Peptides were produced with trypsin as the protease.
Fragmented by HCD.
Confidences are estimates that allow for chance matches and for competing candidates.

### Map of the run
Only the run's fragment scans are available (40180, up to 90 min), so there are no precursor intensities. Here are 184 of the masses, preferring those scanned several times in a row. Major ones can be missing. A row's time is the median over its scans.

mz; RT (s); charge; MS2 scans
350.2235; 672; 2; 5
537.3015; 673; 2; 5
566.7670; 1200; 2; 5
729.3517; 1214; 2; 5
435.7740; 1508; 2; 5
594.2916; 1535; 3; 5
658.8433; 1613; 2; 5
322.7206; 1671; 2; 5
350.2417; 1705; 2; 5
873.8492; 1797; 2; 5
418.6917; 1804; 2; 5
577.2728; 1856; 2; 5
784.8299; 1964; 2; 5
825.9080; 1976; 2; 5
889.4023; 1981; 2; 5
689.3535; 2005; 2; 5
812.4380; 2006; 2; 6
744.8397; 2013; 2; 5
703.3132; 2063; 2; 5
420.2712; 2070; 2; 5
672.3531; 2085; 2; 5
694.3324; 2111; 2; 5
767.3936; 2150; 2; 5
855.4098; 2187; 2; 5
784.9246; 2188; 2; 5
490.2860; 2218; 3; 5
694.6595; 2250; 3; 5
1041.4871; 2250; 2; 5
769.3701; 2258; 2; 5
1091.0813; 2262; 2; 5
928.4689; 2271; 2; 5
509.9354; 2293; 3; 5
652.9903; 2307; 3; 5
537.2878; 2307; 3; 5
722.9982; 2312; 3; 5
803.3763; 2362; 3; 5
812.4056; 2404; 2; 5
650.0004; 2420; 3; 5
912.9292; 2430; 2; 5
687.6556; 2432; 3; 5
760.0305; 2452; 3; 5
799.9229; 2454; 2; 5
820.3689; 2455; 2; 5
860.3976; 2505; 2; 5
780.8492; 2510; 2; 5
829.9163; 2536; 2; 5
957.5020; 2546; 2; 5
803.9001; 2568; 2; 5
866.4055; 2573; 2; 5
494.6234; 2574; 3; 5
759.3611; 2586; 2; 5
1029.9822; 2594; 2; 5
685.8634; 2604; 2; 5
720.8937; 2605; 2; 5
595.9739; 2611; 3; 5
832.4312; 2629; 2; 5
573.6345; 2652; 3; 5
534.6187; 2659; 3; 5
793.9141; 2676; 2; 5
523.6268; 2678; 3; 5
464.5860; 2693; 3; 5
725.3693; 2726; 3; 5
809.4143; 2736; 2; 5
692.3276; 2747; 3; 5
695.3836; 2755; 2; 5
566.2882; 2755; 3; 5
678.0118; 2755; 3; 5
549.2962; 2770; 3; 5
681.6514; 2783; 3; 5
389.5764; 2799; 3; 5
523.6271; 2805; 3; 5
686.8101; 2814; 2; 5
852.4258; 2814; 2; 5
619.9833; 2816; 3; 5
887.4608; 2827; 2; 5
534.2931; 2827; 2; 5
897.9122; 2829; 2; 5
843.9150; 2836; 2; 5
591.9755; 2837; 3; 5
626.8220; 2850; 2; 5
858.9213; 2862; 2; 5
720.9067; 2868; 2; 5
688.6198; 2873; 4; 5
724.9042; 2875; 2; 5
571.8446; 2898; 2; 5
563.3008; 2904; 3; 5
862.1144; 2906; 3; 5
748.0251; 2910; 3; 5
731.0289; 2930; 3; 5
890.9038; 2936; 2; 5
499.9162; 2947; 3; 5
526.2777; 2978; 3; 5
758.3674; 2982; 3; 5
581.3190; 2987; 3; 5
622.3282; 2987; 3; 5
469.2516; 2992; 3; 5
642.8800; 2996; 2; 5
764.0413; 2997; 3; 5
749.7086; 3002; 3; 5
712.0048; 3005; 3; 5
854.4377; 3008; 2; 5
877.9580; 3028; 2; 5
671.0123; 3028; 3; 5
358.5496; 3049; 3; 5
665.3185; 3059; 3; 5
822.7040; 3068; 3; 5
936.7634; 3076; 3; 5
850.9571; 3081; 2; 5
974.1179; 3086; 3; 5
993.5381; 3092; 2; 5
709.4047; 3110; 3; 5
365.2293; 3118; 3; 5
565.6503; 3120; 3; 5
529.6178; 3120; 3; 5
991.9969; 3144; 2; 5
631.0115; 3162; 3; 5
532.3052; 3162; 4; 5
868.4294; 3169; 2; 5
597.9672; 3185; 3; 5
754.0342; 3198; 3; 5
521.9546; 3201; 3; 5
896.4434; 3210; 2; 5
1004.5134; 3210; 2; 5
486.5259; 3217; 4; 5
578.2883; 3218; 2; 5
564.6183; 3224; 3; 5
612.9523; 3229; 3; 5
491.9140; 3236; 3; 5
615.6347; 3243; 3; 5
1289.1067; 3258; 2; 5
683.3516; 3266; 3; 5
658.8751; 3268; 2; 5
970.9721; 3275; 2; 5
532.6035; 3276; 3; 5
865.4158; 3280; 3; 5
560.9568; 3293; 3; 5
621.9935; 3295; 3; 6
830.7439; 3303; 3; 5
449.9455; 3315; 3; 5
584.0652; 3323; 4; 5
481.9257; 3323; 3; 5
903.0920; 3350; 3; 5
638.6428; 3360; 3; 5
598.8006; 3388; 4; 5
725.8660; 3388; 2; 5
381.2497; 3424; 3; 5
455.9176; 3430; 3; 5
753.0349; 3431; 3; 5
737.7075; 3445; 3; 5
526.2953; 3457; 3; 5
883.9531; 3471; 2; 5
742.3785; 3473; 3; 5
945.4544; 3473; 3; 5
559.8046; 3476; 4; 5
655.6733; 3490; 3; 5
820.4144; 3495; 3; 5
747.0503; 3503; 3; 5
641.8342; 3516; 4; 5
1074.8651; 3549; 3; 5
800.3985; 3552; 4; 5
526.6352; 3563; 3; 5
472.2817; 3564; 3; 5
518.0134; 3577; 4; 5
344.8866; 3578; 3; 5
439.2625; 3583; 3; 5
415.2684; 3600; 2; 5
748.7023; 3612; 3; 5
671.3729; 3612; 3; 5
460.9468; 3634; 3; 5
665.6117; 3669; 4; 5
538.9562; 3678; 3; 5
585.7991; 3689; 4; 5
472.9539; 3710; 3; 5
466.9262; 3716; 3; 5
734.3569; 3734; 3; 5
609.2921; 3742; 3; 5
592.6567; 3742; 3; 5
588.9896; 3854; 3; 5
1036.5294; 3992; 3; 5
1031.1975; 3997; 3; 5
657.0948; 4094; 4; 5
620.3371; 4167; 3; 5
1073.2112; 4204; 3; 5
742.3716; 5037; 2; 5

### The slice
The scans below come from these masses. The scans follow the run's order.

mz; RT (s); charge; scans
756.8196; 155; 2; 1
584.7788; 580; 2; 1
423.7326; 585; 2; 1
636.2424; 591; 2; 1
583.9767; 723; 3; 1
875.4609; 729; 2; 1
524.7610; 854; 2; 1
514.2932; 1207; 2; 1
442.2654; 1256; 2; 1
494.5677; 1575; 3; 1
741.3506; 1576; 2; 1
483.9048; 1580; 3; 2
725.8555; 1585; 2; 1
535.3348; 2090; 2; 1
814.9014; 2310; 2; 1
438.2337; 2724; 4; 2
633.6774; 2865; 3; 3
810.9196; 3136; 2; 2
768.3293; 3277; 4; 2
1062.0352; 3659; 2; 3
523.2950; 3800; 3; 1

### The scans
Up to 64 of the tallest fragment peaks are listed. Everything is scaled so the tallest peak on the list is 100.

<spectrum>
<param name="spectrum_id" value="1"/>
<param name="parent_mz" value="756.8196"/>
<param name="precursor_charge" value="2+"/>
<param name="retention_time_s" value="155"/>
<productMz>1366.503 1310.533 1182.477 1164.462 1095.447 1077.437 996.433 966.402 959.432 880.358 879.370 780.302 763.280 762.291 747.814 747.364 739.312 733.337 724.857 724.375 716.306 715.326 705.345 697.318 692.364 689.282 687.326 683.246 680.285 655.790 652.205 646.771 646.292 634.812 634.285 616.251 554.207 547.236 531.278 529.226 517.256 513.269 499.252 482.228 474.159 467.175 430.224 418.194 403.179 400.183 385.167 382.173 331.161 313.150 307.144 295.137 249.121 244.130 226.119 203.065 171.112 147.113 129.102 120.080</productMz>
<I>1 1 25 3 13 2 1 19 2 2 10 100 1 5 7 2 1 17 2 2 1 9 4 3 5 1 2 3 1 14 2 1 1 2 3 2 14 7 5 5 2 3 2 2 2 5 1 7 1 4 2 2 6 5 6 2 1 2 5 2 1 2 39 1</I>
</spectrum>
Best hit: SDKSESVPESC[Carbamidomethyl]C[Carbamidomethyl]K (99%)
Ion assignments:
147.11  y(1) +K
307.14  y(2) +C[Carbamidomethyl]
467.18  y(3) +C[Carbamidomethyl]
554.21  y(4) +S
683.25  y(5) +E
780.30  y(6) +P
879.37  y(7) +V
966.40  y(8) +S
1095.45  y(9) +E
1182.48  y(10) +S
655.79  y(11)(2+) +K
203.07  b(2) +SD
331.16  b(3) +K
418.19  b(4) +S
547.24  b(5) +E
733.34  b(7) +SV
959.43  b(9) +PE
129.10  y(1)-H2O
762.29  y(6)-H2O
763.28  y(6)-NH3
1077.44  y(9)-H2O
1164.46  y(10)-H2O
313.15  b(3)-H2O
400.18  b(4)-H2O
529.23  b(5)-H2O
616.25  b(6)-H2O
715.33  b(7)-H2O
716.31  b(7)-NH3
705.35  a(7)
747.81  parent-H2O(2+)
244.13  int DK

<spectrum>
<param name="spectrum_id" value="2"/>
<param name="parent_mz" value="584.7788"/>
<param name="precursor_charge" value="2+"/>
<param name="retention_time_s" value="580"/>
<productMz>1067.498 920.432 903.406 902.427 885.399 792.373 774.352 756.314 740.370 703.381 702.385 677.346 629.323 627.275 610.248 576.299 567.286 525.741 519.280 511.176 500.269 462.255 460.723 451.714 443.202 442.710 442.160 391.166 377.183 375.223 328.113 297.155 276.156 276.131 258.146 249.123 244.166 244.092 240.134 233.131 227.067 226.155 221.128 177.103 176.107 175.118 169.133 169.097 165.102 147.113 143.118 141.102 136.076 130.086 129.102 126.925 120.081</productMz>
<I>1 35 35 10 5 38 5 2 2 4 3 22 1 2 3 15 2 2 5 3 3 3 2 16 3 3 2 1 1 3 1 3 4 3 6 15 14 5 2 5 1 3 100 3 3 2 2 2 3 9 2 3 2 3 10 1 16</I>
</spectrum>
Best hit: TFQDTGGSVEK (99%)
Ion assignments:
147.11  y(1) +K
276.16  y(2) +E
375.22  y(3) +V
462.26  y(4) +S
519.28  y(5) +G
576.30  y(6) +G
677.35  y(7) +T
792.37  y(8) +D
920.43  y(9) +Q
460.72  y(9)(2+)
1067.50  y(10) +F
249.12  b(2) +TF
377.18  b(3) +Q
129.10  y(1)-H2O
130.09  y(1)-NH3
258.15  y(2)-H2O
902.43  y(9)-H2O
903.41  y(9)-NH3
451.71  y(9)-H2O(2+)
525.74  y(10)-NH3(2+)
221.13  a(2)
244.09  int QD
120.08  immonium F

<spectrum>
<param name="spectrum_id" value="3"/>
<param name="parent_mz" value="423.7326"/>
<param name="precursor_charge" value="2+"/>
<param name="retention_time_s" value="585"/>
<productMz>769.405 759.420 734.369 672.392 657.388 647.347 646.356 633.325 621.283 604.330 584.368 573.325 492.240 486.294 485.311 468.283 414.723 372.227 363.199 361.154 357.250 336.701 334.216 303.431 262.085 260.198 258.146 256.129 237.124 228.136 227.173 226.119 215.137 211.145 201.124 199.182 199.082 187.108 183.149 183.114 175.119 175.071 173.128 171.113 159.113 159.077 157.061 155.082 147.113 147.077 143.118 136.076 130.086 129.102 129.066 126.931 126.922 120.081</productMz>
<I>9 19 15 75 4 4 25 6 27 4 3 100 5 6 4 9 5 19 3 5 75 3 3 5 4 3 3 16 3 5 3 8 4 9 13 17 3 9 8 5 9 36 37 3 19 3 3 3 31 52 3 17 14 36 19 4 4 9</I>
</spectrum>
Best hit: SSVSEPLK (99%)
Ion assignments:
147.11  y(1) +K
260.20  y(2) +L
357.25  y(3) +P
486.29  y(4) +E
573.33  y(5) +S
672.39  y(6) +V
336.70  y(6)(2+)
759.42  y(7) +S
175.07  b(2) +SS
129.10  y(1)-H2O
130.09  y(1)-NH3
468.28  y(4)-H2O
157.06  b(2)-H2O
256.13  b(3)-H2O
147.08  a(2)
414.72  parent-H2O(2+)
159.11  int SV-CO
183.15  int PL-CO
187.11  int SV
211.15  int PL

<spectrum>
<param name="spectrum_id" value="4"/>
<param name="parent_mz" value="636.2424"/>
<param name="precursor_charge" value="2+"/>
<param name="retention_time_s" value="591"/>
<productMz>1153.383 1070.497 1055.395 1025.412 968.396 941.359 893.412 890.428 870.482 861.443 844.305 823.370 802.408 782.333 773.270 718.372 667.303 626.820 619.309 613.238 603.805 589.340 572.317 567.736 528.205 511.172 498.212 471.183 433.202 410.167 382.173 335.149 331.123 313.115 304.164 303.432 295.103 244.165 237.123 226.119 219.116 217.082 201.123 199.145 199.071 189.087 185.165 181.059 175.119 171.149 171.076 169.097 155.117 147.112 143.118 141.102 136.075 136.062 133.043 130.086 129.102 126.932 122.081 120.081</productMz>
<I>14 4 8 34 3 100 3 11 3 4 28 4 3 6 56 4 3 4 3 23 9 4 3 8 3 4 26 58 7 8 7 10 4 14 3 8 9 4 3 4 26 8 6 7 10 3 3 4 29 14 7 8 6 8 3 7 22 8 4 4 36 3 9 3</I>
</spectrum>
Best hit: ESNPAC[Carbamidomethyl]DYC[Carbamidomethyl]R (99%)
Ion assignments:
175.12  y(1) +R
335.15  y(2) +C[Carbamidomethyl]
498.21  y(3) +Y
613.24  y(4) +D
773.27  y(5) +C[Carbamidomethyl]
844.31  y(6) +A
941.36  y(7) +P
471.18  y(7)(2+)
1055.40  y(8) +N
528.21  y(8)(2+)
217.08  b(2) +ES
331.12  b(3) +N
199.07  b(2)-H2O
313.12  b(3)-H2O
410.17  b(4)-H2O
189.09  a(2)
141.10  int PA-CO
169.10  int PA
133.04  immonium C(cam)
136.08  immonium Y

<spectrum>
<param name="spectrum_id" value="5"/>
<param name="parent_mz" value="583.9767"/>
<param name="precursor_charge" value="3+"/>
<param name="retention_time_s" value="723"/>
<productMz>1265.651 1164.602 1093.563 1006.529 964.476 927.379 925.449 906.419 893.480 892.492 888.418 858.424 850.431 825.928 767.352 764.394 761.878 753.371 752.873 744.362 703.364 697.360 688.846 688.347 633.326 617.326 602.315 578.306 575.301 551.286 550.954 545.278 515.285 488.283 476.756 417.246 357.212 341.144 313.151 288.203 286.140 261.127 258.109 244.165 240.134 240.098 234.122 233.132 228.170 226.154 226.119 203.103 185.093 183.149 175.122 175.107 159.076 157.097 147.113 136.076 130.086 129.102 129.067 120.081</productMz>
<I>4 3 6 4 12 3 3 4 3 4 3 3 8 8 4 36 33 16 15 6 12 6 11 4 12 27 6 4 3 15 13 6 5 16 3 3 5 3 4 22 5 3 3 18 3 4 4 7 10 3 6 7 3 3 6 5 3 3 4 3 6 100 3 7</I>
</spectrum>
Best hit: VKEQTASNKFEAEIR (99%)
Ion assignments:
175.12  y(1) +R
288.20  y(2) +I
417.25  y(3) +E
488.28  y(4) +A
617.33  y(5) +E
764.39  y(6) +F
892.49  y(7) +K
1006.53  y(8) +N
1093.56  y(9) +S
1164.60  y(10) +A
1265.65  y(11) +T
633.33  y(11)(2+)
697.36  y(12)(2+) +Q
761.88  y(13)(2+) +E
825.93  y(14)(2+) +K
550.95  y(14)(3+)
228.17  b(2) +VK
357.21  b(3) +E
858.42  b(8)
688.35  y(12)-H2O(2+)
688.85  y(12)-NH3(2+)
752.87  y(13)-H2O(2+)
753.37  y(13)-NH3(2+)
578.31  parent-NH3(3+)
159.08  int AS
240.10  int EQ-H2O
258.11  int EQ
120.08  immonium F
551.29  y(14)(3+) M+1

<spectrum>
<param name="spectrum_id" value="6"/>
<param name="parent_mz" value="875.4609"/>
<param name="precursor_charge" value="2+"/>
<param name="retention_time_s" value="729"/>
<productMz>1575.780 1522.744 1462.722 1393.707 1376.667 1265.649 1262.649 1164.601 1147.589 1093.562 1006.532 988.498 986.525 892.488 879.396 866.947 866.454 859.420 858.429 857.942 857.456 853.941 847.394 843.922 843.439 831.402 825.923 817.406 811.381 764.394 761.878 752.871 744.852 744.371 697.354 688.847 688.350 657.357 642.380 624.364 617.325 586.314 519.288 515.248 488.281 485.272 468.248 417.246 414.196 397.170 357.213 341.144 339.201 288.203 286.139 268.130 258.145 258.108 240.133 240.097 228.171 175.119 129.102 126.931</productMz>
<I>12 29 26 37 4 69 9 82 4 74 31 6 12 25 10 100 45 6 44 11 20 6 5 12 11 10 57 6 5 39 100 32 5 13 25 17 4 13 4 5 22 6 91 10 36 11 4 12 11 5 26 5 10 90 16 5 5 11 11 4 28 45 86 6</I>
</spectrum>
The same neutral mass as scan 5, in a different charge state and at about the same time. The peaks in common include scan 5's y(7), y(8), y(9), y(10), y(11), y(12)(2+), y(13)(2+) and y(14)(2+).
Best hit: VKEQTASNKFEAEIR (99%)
Ion assignments:
175.12  y(1) +R
288.20  y(2) +I
417.25  y(3) +E
488.28  y(4) +A
617.33  y(5) +E
764.39  y(6) +F
892.49  y(7) +K
1006.53  y(8) +N
1093.56  y(9) +S
1164.60  y(10) +A
1265.65  y(11) +T
1393.71  y(12) +Q
697.35  y(12)(2+)
1522.74  y(13) +E
761.88  y(13)(2+)
825.92  y(14)(2+) +K
228.17  b(2) +VK
357.21  b(3) +E
485.27  b(4) +Q
586.31  b(5) +T
657.36  b(6) +A
858.43  b(8) +SN
986.53  b(9) +K
1462.72  b(13)
1376.67  y(12)-NH3
688.35  y(12)-H2O(2+)
688.85  y(12)-NH3(2+)
752.87  y(13)-H2O(2+)
817.41  y(14)-NH3(2+)
339.20  b(3)-H2O
468.25  b(4)-NH3
866.45  parent-H2O(2+)
866.95  parent-NH3(2+)
240.10  int EQ-H2O
240.13  int KE-H2O
258.11  int EQ
258.15  int KE

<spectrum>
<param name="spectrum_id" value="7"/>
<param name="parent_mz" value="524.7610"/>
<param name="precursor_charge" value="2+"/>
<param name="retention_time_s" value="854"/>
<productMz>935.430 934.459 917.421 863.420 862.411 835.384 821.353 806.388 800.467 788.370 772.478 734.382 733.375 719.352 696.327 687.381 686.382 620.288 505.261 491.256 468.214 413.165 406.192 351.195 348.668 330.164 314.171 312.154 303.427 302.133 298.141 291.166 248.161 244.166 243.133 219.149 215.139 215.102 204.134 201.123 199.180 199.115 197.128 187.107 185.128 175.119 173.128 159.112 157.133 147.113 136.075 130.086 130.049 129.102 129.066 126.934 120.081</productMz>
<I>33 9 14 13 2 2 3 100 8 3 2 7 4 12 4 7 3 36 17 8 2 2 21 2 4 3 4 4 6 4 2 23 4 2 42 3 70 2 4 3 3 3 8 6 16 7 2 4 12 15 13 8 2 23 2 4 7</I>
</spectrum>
Best hit: IESVDVDSGK (99%)
Ion assignments:
147.11  y(1) +K
204.13  y(2) +G
291.17  y(3) +S
406.19  y(4) +D
505.26  y(5) +V
620.29  y(6) +D
719.35  y(7) +V
806.39  y(8) +S
935.43  y(9) +E
468.21  y(9)(2+)
243.13  b(2) +IE
330.16  b(3) +S
129.10  y(1)-H2O
130.09  y(1)-NH3
187.11  y(2)-NH3
302.13  y(6)-NH3(2+)
788.37  y(8)-H2O
917.42  y(9)-H2O
312.15  b(3)-H2O
215.14  a(2)
215.10  int VD
314.17  int VDV

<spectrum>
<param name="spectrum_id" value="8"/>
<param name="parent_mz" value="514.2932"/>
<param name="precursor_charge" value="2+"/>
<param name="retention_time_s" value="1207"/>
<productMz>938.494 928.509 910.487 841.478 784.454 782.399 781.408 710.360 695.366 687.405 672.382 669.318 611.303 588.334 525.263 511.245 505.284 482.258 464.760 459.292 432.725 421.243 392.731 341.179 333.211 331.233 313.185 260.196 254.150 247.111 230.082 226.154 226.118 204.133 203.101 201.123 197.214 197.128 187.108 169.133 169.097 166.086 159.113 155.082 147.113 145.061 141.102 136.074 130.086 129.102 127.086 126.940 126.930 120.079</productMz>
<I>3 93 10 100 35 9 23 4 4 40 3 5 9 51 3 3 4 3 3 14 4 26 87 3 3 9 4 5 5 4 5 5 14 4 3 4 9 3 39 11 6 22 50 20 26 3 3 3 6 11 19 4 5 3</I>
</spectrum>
Best hit: VSGPVEQALK (99%)
Ion assignments:
147.11  y(1) +K
260.20  y(2) +L
331.23  y(3) +A
459.29  y(4) +Q
588.33  y(5) +E
687.41  y(6) +V
784.45  y(7) +P
392.73  y(7)(2+)
841.48  y(8) +G
421.24  y(8)(2+)
928.51  y(9) +S
464.76  y(9)(2+)
187.11  b(2) +VS
341.18  b(4) +GP
129.10  y(1)-H2O
130.09  y(1)-NH3
910.49  y(9)-H2O
169.10  b(2)-H2O
226.12  b(3)-H2O
159.11  a(2)
313.19  a(4)
505.28  parent-H2O(2+)
127.09  int GP-CO
145.06  int SG
155.08  int GP
169.13  int PV-CO
197.13  int PV
254.15  int GPV
525.26  int PVEQA

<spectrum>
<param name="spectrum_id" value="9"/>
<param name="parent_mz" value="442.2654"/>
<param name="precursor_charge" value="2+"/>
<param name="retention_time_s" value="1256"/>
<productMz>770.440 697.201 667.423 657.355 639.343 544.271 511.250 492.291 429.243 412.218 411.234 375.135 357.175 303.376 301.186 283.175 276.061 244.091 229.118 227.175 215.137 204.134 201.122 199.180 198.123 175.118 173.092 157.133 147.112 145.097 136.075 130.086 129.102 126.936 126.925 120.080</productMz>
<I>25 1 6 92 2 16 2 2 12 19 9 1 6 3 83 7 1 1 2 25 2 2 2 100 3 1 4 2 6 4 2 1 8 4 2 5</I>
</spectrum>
Best hit: IILDQPGK (99%)
Ion assignments:
147.11  y(1) +K
204.13  y(2) +G
301.19  y(3) +P
429.24  y(4) +Q
544.27  y(5) +D
657.36  y(6) +L
770.44  y(7) +I
227.18  b(2) +II
129.10  y(1)-H2O
130.09  y(1)-NH3
283.18  y(3)-H2O
411.23  y(4)-H2O
412.22  y(4)-NH3
639.34  y(6)-H2O
199.18  a(2)
201.12  int LD-CO
229.12  int LD
244.09  int DQ
357.18  int LDQ

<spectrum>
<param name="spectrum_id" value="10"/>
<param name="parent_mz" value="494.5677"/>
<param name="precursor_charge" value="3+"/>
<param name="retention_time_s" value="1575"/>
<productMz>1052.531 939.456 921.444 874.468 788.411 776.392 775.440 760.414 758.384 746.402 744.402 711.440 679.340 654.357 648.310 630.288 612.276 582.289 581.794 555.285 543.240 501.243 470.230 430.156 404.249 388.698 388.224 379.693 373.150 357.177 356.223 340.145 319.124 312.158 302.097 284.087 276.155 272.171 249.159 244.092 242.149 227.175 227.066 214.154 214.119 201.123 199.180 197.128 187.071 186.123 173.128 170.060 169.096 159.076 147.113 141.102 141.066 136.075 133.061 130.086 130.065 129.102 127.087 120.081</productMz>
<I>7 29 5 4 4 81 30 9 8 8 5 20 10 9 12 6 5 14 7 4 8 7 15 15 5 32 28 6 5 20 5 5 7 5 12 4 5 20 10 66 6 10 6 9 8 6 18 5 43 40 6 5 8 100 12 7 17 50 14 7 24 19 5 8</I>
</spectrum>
Best hit: DADQIYPGW[Dioxidation]KEK (90%)
Ion assignments:
147.11  y(1) +K
276.16  y(2) +E
404.25  y(3) +K
679.34  y(5) +GW[Dioxidation]
776.39  y(6) +P
388.70  y(6)(2+)
939.46  y(7) +Y
470.23  y(7)(2+)
1052.53  y(8) +I
648.31  y(10)(2+) +DQ
187.07  b(2) +DA
302.10  b(3) +D
430.16  b(4) +Q
543.24  b(5) +I
129.10  y(1)-H2O
130.09  y(1)-NH3
758.38  y(6)-H2O
379.69  y(6)-H2O(2+)
921.44  y(7)-H2O
581.79  y(9)-H2O(2+)
582.29  y(9)-NH3(2+)
284.09  b(3)-H2O
159.08  a(2)
214.15  int QI-CO
242.15  int QI
244.09  int DQ
357.18  int DQI
373.15  int PGW[Dioxidation]
501.24  int PGW[Dioxidation]K
630.29  int PGW[Dioxidation]KE
136.08  immonium Y

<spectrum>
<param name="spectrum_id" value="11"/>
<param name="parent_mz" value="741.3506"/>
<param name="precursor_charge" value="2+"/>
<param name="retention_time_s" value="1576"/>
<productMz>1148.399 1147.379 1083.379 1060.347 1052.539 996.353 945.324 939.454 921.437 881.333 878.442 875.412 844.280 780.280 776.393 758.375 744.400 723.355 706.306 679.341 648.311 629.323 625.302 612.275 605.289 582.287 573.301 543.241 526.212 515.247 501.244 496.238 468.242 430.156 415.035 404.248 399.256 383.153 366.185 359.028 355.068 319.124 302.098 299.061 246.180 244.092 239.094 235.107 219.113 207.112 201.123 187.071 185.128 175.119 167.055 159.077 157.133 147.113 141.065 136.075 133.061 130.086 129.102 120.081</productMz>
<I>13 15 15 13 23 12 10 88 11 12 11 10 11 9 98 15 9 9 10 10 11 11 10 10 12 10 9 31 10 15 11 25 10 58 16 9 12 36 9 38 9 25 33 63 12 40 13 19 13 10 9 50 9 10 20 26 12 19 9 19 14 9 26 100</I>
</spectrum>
The same neutral mass as scan 10, in a different charge state and at about the same time. Shared peaks include scan 10's b(5), y(1), y(3), y(5), y(6), y(7), y(8) and y(10)(2+).
Best hit: DADQIYPGW[Dioxidation]KEK (85%)
Ion assignments:
147.11  y(1) +K
404.25  y(3) +KE
679.34  y(5) +GW[Dioxidation]
776.39  y(6) +P
939.45  y(7) +Y
1052.54  y(8) +I
648.31  y(10)(2+) +DQ
187.07  b(2) +DA
302.10  b(3) +D
430.16  b(4) +Q
543.24  b(5) +I
706.31  b(6) +Y
129.10  y(1)-H2O
130.09  y(1)-NH3
605.29  y(4)-NH3
758.38  y(6)-H2O
921.44  y(7)-H2O
582.29  y(9)-NH3(2+)
526.21  b(5)-NH3
159.08  a(2)
515.25  a(5)
244.09  int DQ
501.24  int PGW[Dioxidation]K
136.08  immonium Y

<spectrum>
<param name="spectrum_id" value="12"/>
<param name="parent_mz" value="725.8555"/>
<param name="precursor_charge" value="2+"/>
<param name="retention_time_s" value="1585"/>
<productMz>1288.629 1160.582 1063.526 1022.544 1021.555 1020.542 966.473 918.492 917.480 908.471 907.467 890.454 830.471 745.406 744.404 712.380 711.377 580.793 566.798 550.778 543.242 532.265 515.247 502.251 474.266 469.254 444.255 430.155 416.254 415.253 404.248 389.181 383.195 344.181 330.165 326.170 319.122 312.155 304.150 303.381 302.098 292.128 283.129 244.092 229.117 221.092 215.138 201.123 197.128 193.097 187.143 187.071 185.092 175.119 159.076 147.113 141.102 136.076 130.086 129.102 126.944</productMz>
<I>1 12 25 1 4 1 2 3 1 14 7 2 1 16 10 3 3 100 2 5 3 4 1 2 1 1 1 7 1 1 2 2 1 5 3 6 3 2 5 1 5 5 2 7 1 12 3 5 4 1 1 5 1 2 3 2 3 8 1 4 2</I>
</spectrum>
Best hit: DADQIYPGWKEK picked at isotope +1 (99%)
Ion assignments:
147.11  y(1) +K
404.25  y(3) +KE
744.40  y(6) +PGW
907.47  y(7) +Y
1020.54  y(8) +I
187.07  b(2) +DA
302.10  b(3) +D
430.16  b(4) +Q
543.24  b(5) +I
129.10  y(1)-H2O
130.09  y(1)-NH3
159.08  a(2)
515.25  a(5)
136.08  immonium Y
745.41  y(6) M+1
908.47  y(7) M+1
1021.56  y(8) M+1

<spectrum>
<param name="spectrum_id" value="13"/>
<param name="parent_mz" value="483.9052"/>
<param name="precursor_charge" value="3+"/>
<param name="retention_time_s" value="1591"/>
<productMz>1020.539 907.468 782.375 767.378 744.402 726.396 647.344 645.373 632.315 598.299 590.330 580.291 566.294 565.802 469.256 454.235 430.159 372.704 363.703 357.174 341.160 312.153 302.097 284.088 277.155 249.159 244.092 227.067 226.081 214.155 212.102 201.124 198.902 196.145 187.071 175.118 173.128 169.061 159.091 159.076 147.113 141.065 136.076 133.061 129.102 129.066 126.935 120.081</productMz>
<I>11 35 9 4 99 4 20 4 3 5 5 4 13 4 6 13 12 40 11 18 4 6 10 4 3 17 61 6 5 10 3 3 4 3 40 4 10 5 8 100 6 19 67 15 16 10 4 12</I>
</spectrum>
Relative to scan 10, the neutral mass is about 31.99 Da lighter. Recurring here: scan 10's b(2), b(3), b(4) and y(1). Shifted by that mass, divided by the ion's charge: scan 10's y(5) to 647.34, y(6) to 744.40, y(6)(2+) to 372.70, y(7) to 907.47, y(7)(2+) to 454.24.
Best hit: DADQIYPGWKEK (99%)
Ion assignments:
147.11  y(1) +K
590.33  y(4) +WKE
647.34  y(5) +G
744.40  y(6) +P
372.70  y(6)(2+)
907.47  y(7) +Y
454.24  y(7)(2+)
1020.54  y(8) +I
632.32  y(10)(2+) +DQ
187.07  b(2) +DA
302.10  b(3) +D
430.16  b(4) +Q
129.10  y(1)-H2O
726.40  y(6)-H2O
363.70  y(6)-H2O(2+)
565.80  y(9)-H2O(2+)
566.29  y(9)-NH3(2+)
169.06  b(2)-H2O
284.09  b(3)-H2O
159.08  a(2)
244.09  int DQ
249.16  int IY-CO
277.16  int IY
341.16  int PGW
357.17  int DQI
469.26  int PGWK
598.30  int PGWKE
136.08  immonium Y
159.09  immonium W

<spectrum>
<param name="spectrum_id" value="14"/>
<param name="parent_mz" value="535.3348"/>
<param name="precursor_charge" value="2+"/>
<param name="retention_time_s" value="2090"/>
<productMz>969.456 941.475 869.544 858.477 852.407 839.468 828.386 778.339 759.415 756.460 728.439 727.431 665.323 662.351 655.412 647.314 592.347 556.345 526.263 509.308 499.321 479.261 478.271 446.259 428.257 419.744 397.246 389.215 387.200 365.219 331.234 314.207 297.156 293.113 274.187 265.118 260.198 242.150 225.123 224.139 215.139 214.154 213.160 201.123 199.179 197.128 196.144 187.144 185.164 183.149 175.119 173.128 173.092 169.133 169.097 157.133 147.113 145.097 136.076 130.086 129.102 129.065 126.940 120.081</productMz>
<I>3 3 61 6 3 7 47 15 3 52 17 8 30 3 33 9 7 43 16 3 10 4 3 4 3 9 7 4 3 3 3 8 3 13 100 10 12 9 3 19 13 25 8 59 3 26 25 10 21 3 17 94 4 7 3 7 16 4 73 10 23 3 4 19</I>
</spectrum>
Best hit: TVITVGPAALK (99%)
Ion assignments:
147.11  y(1) +K
260.20  y(2) +L
331.23  y(3) +A
499.32  y(5) +PA
556.35  y(6) +G
655.41  y(7) +V
756.46  y(8) +T
869.54  y(9) +I
201.12  b(2) +TV
314.21  b(3) +I
129.10  y(1)-H2O
130.09  y(1)-NH3
397.25  b(4)-H2O
173.13  a(2)
297.16  int GPAA

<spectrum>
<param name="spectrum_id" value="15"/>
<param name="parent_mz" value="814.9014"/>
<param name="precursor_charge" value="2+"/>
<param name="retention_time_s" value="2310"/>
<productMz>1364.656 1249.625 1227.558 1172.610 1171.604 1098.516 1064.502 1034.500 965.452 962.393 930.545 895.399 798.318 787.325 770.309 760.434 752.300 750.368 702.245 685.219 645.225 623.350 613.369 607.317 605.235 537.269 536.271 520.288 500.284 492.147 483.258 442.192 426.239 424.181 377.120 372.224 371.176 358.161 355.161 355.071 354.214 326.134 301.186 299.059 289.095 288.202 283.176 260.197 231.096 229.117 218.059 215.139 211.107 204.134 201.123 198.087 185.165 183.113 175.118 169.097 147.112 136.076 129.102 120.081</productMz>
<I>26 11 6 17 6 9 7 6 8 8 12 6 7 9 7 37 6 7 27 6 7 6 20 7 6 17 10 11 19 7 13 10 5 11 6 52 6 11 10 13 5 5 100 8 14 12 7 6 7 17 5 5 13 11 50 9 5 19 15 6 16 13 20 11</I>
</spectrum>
Best hit: none found

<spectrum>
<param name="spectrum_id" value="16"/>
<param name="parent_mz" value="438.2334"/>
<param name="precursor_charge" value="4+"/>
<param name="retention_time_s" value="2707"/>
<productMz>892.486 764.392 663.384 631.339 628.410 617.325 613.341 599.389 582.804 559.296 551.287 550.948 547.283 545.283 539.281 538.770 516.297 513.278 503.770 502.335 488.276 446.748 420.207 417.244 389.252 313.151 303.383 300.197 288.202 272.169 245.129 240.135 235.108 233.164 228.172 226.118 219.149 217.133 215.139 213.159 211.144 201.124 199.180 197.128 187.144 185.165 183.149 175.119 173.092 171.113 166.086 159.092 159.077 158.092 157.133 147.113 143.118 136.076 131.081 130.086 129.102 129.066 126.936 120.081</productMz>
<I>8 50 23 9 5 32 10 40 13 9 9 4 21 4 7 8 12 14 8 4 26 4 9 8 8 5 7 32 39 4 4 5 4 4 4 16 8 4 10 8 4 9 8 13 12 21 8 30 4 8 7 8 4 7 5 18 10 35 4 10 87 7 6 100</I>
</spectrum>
The same neutral mass as scan 6, at another charge, but 33 min later. Recurring here: scan 6's b(2), y(1), y(2), y(3), y(4), y(5), y(6) and y(7).
Best hit: VKEQTASNKFEAEIR (99%)
Ion assignments:
175.12  y(1) +R
288.20  y(2) +I
417.24  y(3) +E
488.28  y(4) +A
617.33  y(5) +E
764.39  y(6) +F
892.49  y(7) +K
446.75  y(7)(2+)
503.77  y(8)(2+) +N
547.28  y(9)(2+) +S
582.80  y(10)(2+) +A
550.95  y(14)(3+)
228.17  b(2) +VK
158.09  y(1)-NH3
538.77  y(9)-NH3(2+)
211.14  b(2)-NH3
120.08  immonium F

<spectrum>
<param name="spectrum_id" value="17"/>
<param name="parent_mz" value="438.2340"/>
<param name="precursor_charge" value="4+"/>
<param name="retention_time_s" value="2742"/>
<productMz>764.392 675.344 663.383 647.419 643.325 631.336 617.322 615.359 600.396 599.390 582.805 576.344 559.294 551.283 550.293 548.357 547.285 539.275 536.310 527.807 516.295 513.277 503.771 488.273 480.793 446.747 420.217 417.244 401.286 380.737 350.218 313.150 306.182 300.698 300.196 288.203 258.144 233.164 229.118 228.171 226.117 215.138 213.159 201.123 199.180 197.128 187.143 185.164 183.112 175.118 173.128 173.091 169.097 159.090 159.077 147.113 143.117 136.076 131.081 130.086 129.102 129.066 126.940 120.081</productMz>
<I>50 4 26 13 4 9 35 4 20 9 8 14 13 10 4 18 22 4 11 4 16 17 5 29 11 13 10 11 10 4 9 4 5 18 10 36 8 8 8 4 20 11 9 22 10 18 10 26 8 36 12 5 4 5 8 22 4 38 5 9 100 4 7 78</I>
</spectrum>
Same neutral mass as scan 6, at another charge, but 34 min later. Recurring here: scan 6's b(2), y(1), y(2), y(3), y(5) and y(6).
Best hit: VKEQTASNKFEAEIR (99%)
Ion assignments:
175.12  y(1) +R
288.20  y(2) +I
417.24  y(3) +E
617.32  y(5) +EA
764.39  y(6) +F
446.75  y(7)(2+) +K
503.77  y(8)(2+) +N
547.29  y(9)(2+) +S
582.81  y(10)(2+) +A
228.17  b(2) +VK
120.08  immonium F

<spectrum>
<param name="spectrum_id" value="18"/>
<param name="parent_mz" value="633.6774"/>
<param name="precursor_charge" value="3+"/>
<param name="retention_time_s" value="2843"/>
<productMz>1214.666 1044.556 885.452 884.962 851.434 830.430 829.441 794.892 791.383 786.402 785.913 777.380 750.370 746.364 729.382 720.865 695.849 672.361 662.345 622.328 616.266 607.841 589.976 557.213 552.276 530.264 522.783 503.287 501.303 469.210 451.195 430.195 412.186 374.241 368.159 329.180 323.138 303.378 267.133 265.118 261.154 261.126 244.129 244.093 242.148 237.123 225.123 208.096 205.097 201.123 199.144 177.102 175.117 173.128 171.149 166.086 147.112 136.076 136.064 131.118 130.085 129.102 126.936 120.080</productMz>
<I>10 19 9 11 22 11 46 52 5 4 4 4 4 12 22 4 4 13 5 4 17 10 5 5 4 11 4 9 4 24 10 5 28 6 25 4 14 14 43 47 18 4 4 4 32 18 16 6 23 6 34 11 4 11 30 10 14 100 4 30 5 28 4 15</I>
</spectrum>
Best hit: LQSLNEGLGQDKIELNK (99%)
Ion assignments:
147.11  y(1) +K
261.15  y(2) +N
374.24  y(3) +L
503.29  y(4) +E
1044.56  y(9)
522.78  y(9)(2+)
1214.67  y(11) +GL
607.84  y(11)(2+)
672.36  y(12)(2+) +E
729.38  y(13)(2+) +N
785.91  y(14)(2+) +L
829.44  y(15)(2+) +S
242.15  b(2) +LQ
329.18  b(3) +S
129.10  y(1)-H2O
130.09  y(1)-NH3
244.13  y(2)-NH3
720.87  y(13)-NH3(2+)
884.96  y(16)-NH3(2+)
225.12  b(2)-NH3

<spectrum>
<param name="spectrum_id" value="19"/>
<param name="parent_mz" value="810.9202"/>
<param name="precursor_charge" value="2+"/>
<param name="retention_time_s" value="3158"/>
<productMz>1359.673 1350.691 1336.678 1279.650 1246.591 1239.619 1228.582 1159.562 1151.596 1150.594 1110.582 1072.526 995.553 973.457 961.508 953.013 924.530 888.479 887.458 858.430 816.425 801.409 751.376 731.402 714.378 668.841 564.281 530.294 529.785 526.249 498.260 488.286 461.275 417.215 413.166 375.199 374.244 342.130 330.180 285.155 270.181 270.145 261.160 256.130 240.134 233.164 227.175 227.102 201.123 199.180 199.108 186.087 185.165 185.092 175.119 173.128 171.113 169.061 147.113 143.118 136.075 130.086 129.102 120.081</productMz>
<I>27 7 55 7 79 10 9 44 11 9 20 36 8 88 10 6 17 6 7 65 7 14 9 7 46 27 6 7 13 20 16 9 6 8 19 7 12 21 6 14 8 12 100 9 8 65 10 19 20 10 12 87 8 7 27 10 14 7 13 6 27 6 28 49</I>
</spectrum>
Best hit: ANVPEDALPGYFVTK (98%)
Ion assignments:
147.11  y(1) +K
714.38  y(6)
995.55  y(9) +ALP
1110.58  y(10) +D
1239.62  y(11) +E
1336.68  y(12) +P
668.84  y(12)(2+)
186.09  b(2) +AN
285.16  b(3) +V
129.10  y(1)-H2O
130.09  y(1)-NH3
169.06  b(2)-NH3
342.13  int PED
413.17  int PEDA
526.25  int PEDAL
564.28  int PGYFV
120.08  immonium F
136.08  immonium Y

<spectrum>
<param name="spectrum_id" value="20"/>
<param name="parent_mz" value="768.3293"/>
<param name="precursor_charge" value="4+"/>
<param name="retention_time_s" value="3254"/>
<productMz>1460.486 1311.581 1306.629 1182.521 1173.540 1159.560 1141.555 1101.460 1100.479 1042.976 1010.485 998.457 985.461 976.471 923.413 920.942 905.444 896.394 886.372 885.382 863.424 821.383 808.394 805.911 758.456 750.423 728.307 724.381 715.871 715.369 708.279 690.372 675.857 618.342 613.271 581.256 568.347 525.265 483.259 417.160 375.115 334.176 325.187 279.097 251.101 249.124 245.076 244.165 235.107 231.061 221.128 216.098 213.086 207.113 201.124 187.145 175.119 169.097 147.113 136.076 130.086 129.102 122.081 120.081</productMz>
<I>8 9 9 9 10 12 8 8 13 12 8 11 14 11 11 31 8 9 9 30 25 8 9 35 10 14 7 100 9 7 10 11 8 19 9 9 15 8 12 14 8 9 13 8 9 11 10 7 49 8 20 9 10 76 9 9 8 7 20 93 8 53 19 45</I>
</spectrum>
Best hit: SFVDSGDYDDEDDYPDLNDRLEGYKK (99%)
Ion assignments:
147.11  y(1) +K
618.34  y(10)(2+)
675.86  y(11)(2+) +D
724.38  y(12)(2+) +P
483.26  y(12)(3+)
805.91  y(13)(2+) +Y
863.42  y(14)(2+) +D
920.94  y(15)(2+) +D
985.46  y(16)(2+) +E
1042.98  y(17)(2+) +D
1100.48  y(18)(2+) +D
235.11  b(2) +SF
334.18  b(3) +V
708.28  b(7)
1460.49  b(13)
129.10  y(1)-H2O
130.09  y(1)-NH3
715.37  y(12)-H2O(2+)
715.87  y(12)-NH3(2+)
207.11  a(2)
213.09  int PD
231.06  int DD
245.08  int DE
251.10  int DY-CO
279.10  int DY
375.12  int DSGD
120.08  immonium F
136.08  immonium Y

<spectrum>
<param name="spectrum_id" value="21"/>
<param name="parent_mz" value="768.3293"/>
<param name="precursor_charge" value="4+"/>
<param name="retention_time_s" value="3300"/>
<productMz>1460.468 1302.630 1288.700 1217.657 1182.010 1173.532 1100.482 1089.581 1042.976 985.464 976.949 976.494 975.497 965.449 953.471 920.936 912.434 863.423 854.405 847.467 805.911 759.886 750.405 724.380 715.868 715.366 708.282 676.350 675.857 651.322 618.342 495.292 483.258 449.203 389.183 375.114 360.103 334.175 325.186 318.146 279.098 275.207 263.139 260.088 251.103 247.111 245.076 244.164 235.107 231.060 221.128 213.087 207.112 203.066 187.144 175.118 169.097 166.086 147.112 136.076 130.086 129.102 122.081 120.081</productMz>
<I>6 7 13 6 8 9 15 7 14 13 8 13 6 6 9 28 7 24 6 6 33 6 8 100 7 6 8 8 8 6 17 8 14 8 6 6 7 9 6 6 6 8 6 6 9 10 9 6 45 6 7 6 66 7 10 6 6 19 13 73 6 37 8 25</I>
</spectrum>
The same precursor as scan 20. Shared peaks include that scan's y(12)(2+), y(12)(3+), y(13)(2+), y(14)(2+), y(15)(2+), y(16)(2+), y(17)(2+) and y(18)(2+).
Best hit: SFVDSGDYDDEDDYPDLNDRLEGYKK (99%)
Ion assignments:
147.11  y(1) +K
275.21  y(2) +K
495.29  y(4) +GY
618.34  y(10)(2+)
675.86  y(11)(2+) +D
724.38  y(12)(2+) +P
483.26  y(12)(3+)
805.91  y(13)(2+) +Y
863.42  y(14)(2+) +D
920.94  y(15)(2+) +D
985.46  y(16)(2+) +E
1042.98  y(17)(2+) +D
1100.48  y(18)(2+) +D
1182.01  y(19)(2+) +Y
235.11  b(2) +SF
334.18  b(3) +V
449.20  b(4) +D
708.28  b(7) +SGD
129.10  y(1)-H2O
130.09  y(1)-NH3
1217.66  y(10)-H2O
715.37  y(12)-H2O(2+)
715.87  y(12)-NH3(2+)
912.43  y(15)-NH3(2+)
976.95  y(16)-NH3(2+)
207.11  a(2)
203.07  int DS
213.09  int PD
231.06  int DD
245.08  int DE
251.10  int DY-CO
260.09  int DSG
279.10  int DY
360.10  int DDE
375.11  int DSGD
120.08  immonium F
136.08  immonium Y

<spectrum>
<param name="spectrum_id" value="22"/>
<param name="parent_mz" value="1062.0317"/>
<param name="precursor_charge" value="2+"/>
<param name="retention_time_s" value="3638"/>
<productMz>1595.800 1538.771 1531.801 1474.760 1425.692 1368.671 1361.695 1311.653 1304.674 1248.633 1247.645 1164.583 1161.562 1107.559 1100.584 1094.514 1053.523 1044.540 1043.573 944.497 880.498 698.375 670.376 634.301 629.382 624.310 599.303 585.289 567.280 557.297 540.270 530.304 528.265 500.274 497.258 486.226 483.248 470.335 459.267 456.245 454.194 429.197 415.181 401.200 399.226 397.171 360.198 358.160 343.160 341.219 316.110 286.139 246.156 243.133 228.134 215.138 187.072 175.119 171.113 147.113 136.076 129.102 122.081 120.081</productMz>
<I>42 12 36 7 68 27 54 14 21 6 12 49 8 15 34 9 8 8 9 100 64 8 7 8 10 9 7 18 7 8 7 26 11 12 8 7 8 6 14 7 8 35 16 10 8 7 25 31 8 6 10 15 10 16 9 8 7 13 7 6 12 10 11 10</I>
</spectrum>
Best hit: LEDAVGLGGFGYPAM[Oxidation]VAVNAR (99%)
Ion assignments:
175.12  y(1) +R
246.16  y(2) +A
360.20  y(3) +N
459.27  y(4) +V
530.30  y(5) +A
944.50  y(9)
1107.56  y(10) +Y
1164.58  y(11) +G
1311.65  y(12) +F
1368.67  y(13) +G
1425.69  y(14) +G
1538.77  y(15) +L
1595.80  y(16) +G
243.13  b(2) +LE
358.16  b(3) +D
429.20  b(4) +A
528.27  b(5) +V
585.29  b(6) +G
698.38  b(7) +L
880.50  y(9)-CH4SO
1100.58  y(11)-CH4SO
1247.65  y(12)-CH4SO
1304.67  y(13)-CH4SO
1361.70  y(14)-CH4SO
1531.80  y(16)-CH4SO
567.28  b(6)-H2O
1161.56  b(12)-H2O
215.14  a(2)
401.20  a(4)
500.27  a(5)
670.38  a(7)
1053.52  parent-NH3(2+)
171.11  int AV
187.07  int DA
228.13  int AVG
286.14  int DAV
341.22  int AVGL
343.16  int DAVG
415.18  int EDAV
120.08  immonium F
136.08  immonium Y

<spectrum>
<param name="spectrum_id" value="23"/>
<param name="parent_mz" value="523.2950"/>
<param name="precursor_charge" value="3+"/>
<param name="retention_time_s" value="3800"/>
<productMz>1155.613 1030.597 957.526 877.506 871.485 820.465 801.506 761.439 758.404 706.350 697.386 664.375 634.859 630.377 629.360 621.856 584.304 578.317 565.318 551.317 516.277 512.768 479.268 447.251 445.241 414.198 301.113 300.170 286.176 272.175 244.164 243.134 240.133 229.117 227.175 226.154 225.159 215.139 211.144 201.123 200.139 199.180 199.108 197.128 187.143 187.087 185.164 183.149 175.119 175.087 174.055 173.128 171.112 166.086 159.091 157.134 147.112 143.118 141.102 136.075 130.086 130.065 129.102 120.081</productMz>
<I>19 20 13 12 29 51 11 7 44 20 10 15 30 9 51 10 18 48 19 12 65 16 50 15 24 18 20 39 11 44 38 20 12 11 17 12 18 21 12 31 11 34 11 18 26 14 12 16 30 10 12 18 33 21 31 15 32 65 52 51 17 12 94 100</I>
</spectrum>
Best hit: IWIPTHGVVNIYR (99%)
Ion assignments:
175.12  y(1) +R
664.38  y(5)
820.47  y(7) +GV
957.53  y(8) +H
479.27  y(8)(2+)
1155.61  y(10) +PT
578.32  y(10)(2+)
634.86  y(11)(2+) +I
300.17  b(2) +IW
697.39  b(12)(2+)
272.18  a(2)
136.08  immonium Y
159.09  immonium W

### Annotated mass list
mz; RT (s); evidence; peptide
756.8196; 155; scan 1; SDKSESVPESC[Carbamidomethyl]C[Carbamidomethyl]K
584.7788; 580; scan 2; TFQDTGGSVEK
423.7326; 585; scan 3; SSVSEPLK
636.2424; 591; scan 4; ESNPAC[Carbamidomethyl]DYC[Carbamidomethyl]R
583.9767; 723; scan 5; VKEQTASNKFEAEIR
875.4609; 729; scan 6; VKEQTASNKFEAEIR
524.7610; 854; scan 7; IESVDVDSGK
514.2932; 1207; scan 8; VSGPVEQALK
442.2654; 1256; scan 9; IILDQPGK
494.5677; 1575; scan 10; DADQIYPGW[Dioxidation]KEK
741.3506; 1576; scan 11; DADQIYPGW[Dioxidation]KEK
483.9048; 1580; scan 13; DADQIYPGWKEK
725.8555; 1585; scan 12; DADQIYPGWKEK picked at isotope +1
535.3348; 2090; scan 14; TVITVGPAALK
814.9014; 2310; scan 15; unknown
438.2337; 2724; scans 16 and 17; VKEQTASNKFEAEIR
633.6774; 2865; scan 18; LQSLNEGLGQDKIELNK
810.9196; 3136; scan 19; ANVPEDALPGYFVTK
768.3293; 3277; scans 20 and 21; SFVDSGDYDDEDDYPDLNDRLEGYKK
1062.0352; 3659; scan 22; LEDAVGLGGFGYPAM[Oxidation]VAVNAR
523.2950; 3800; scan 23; IWIPTHGVVNIYR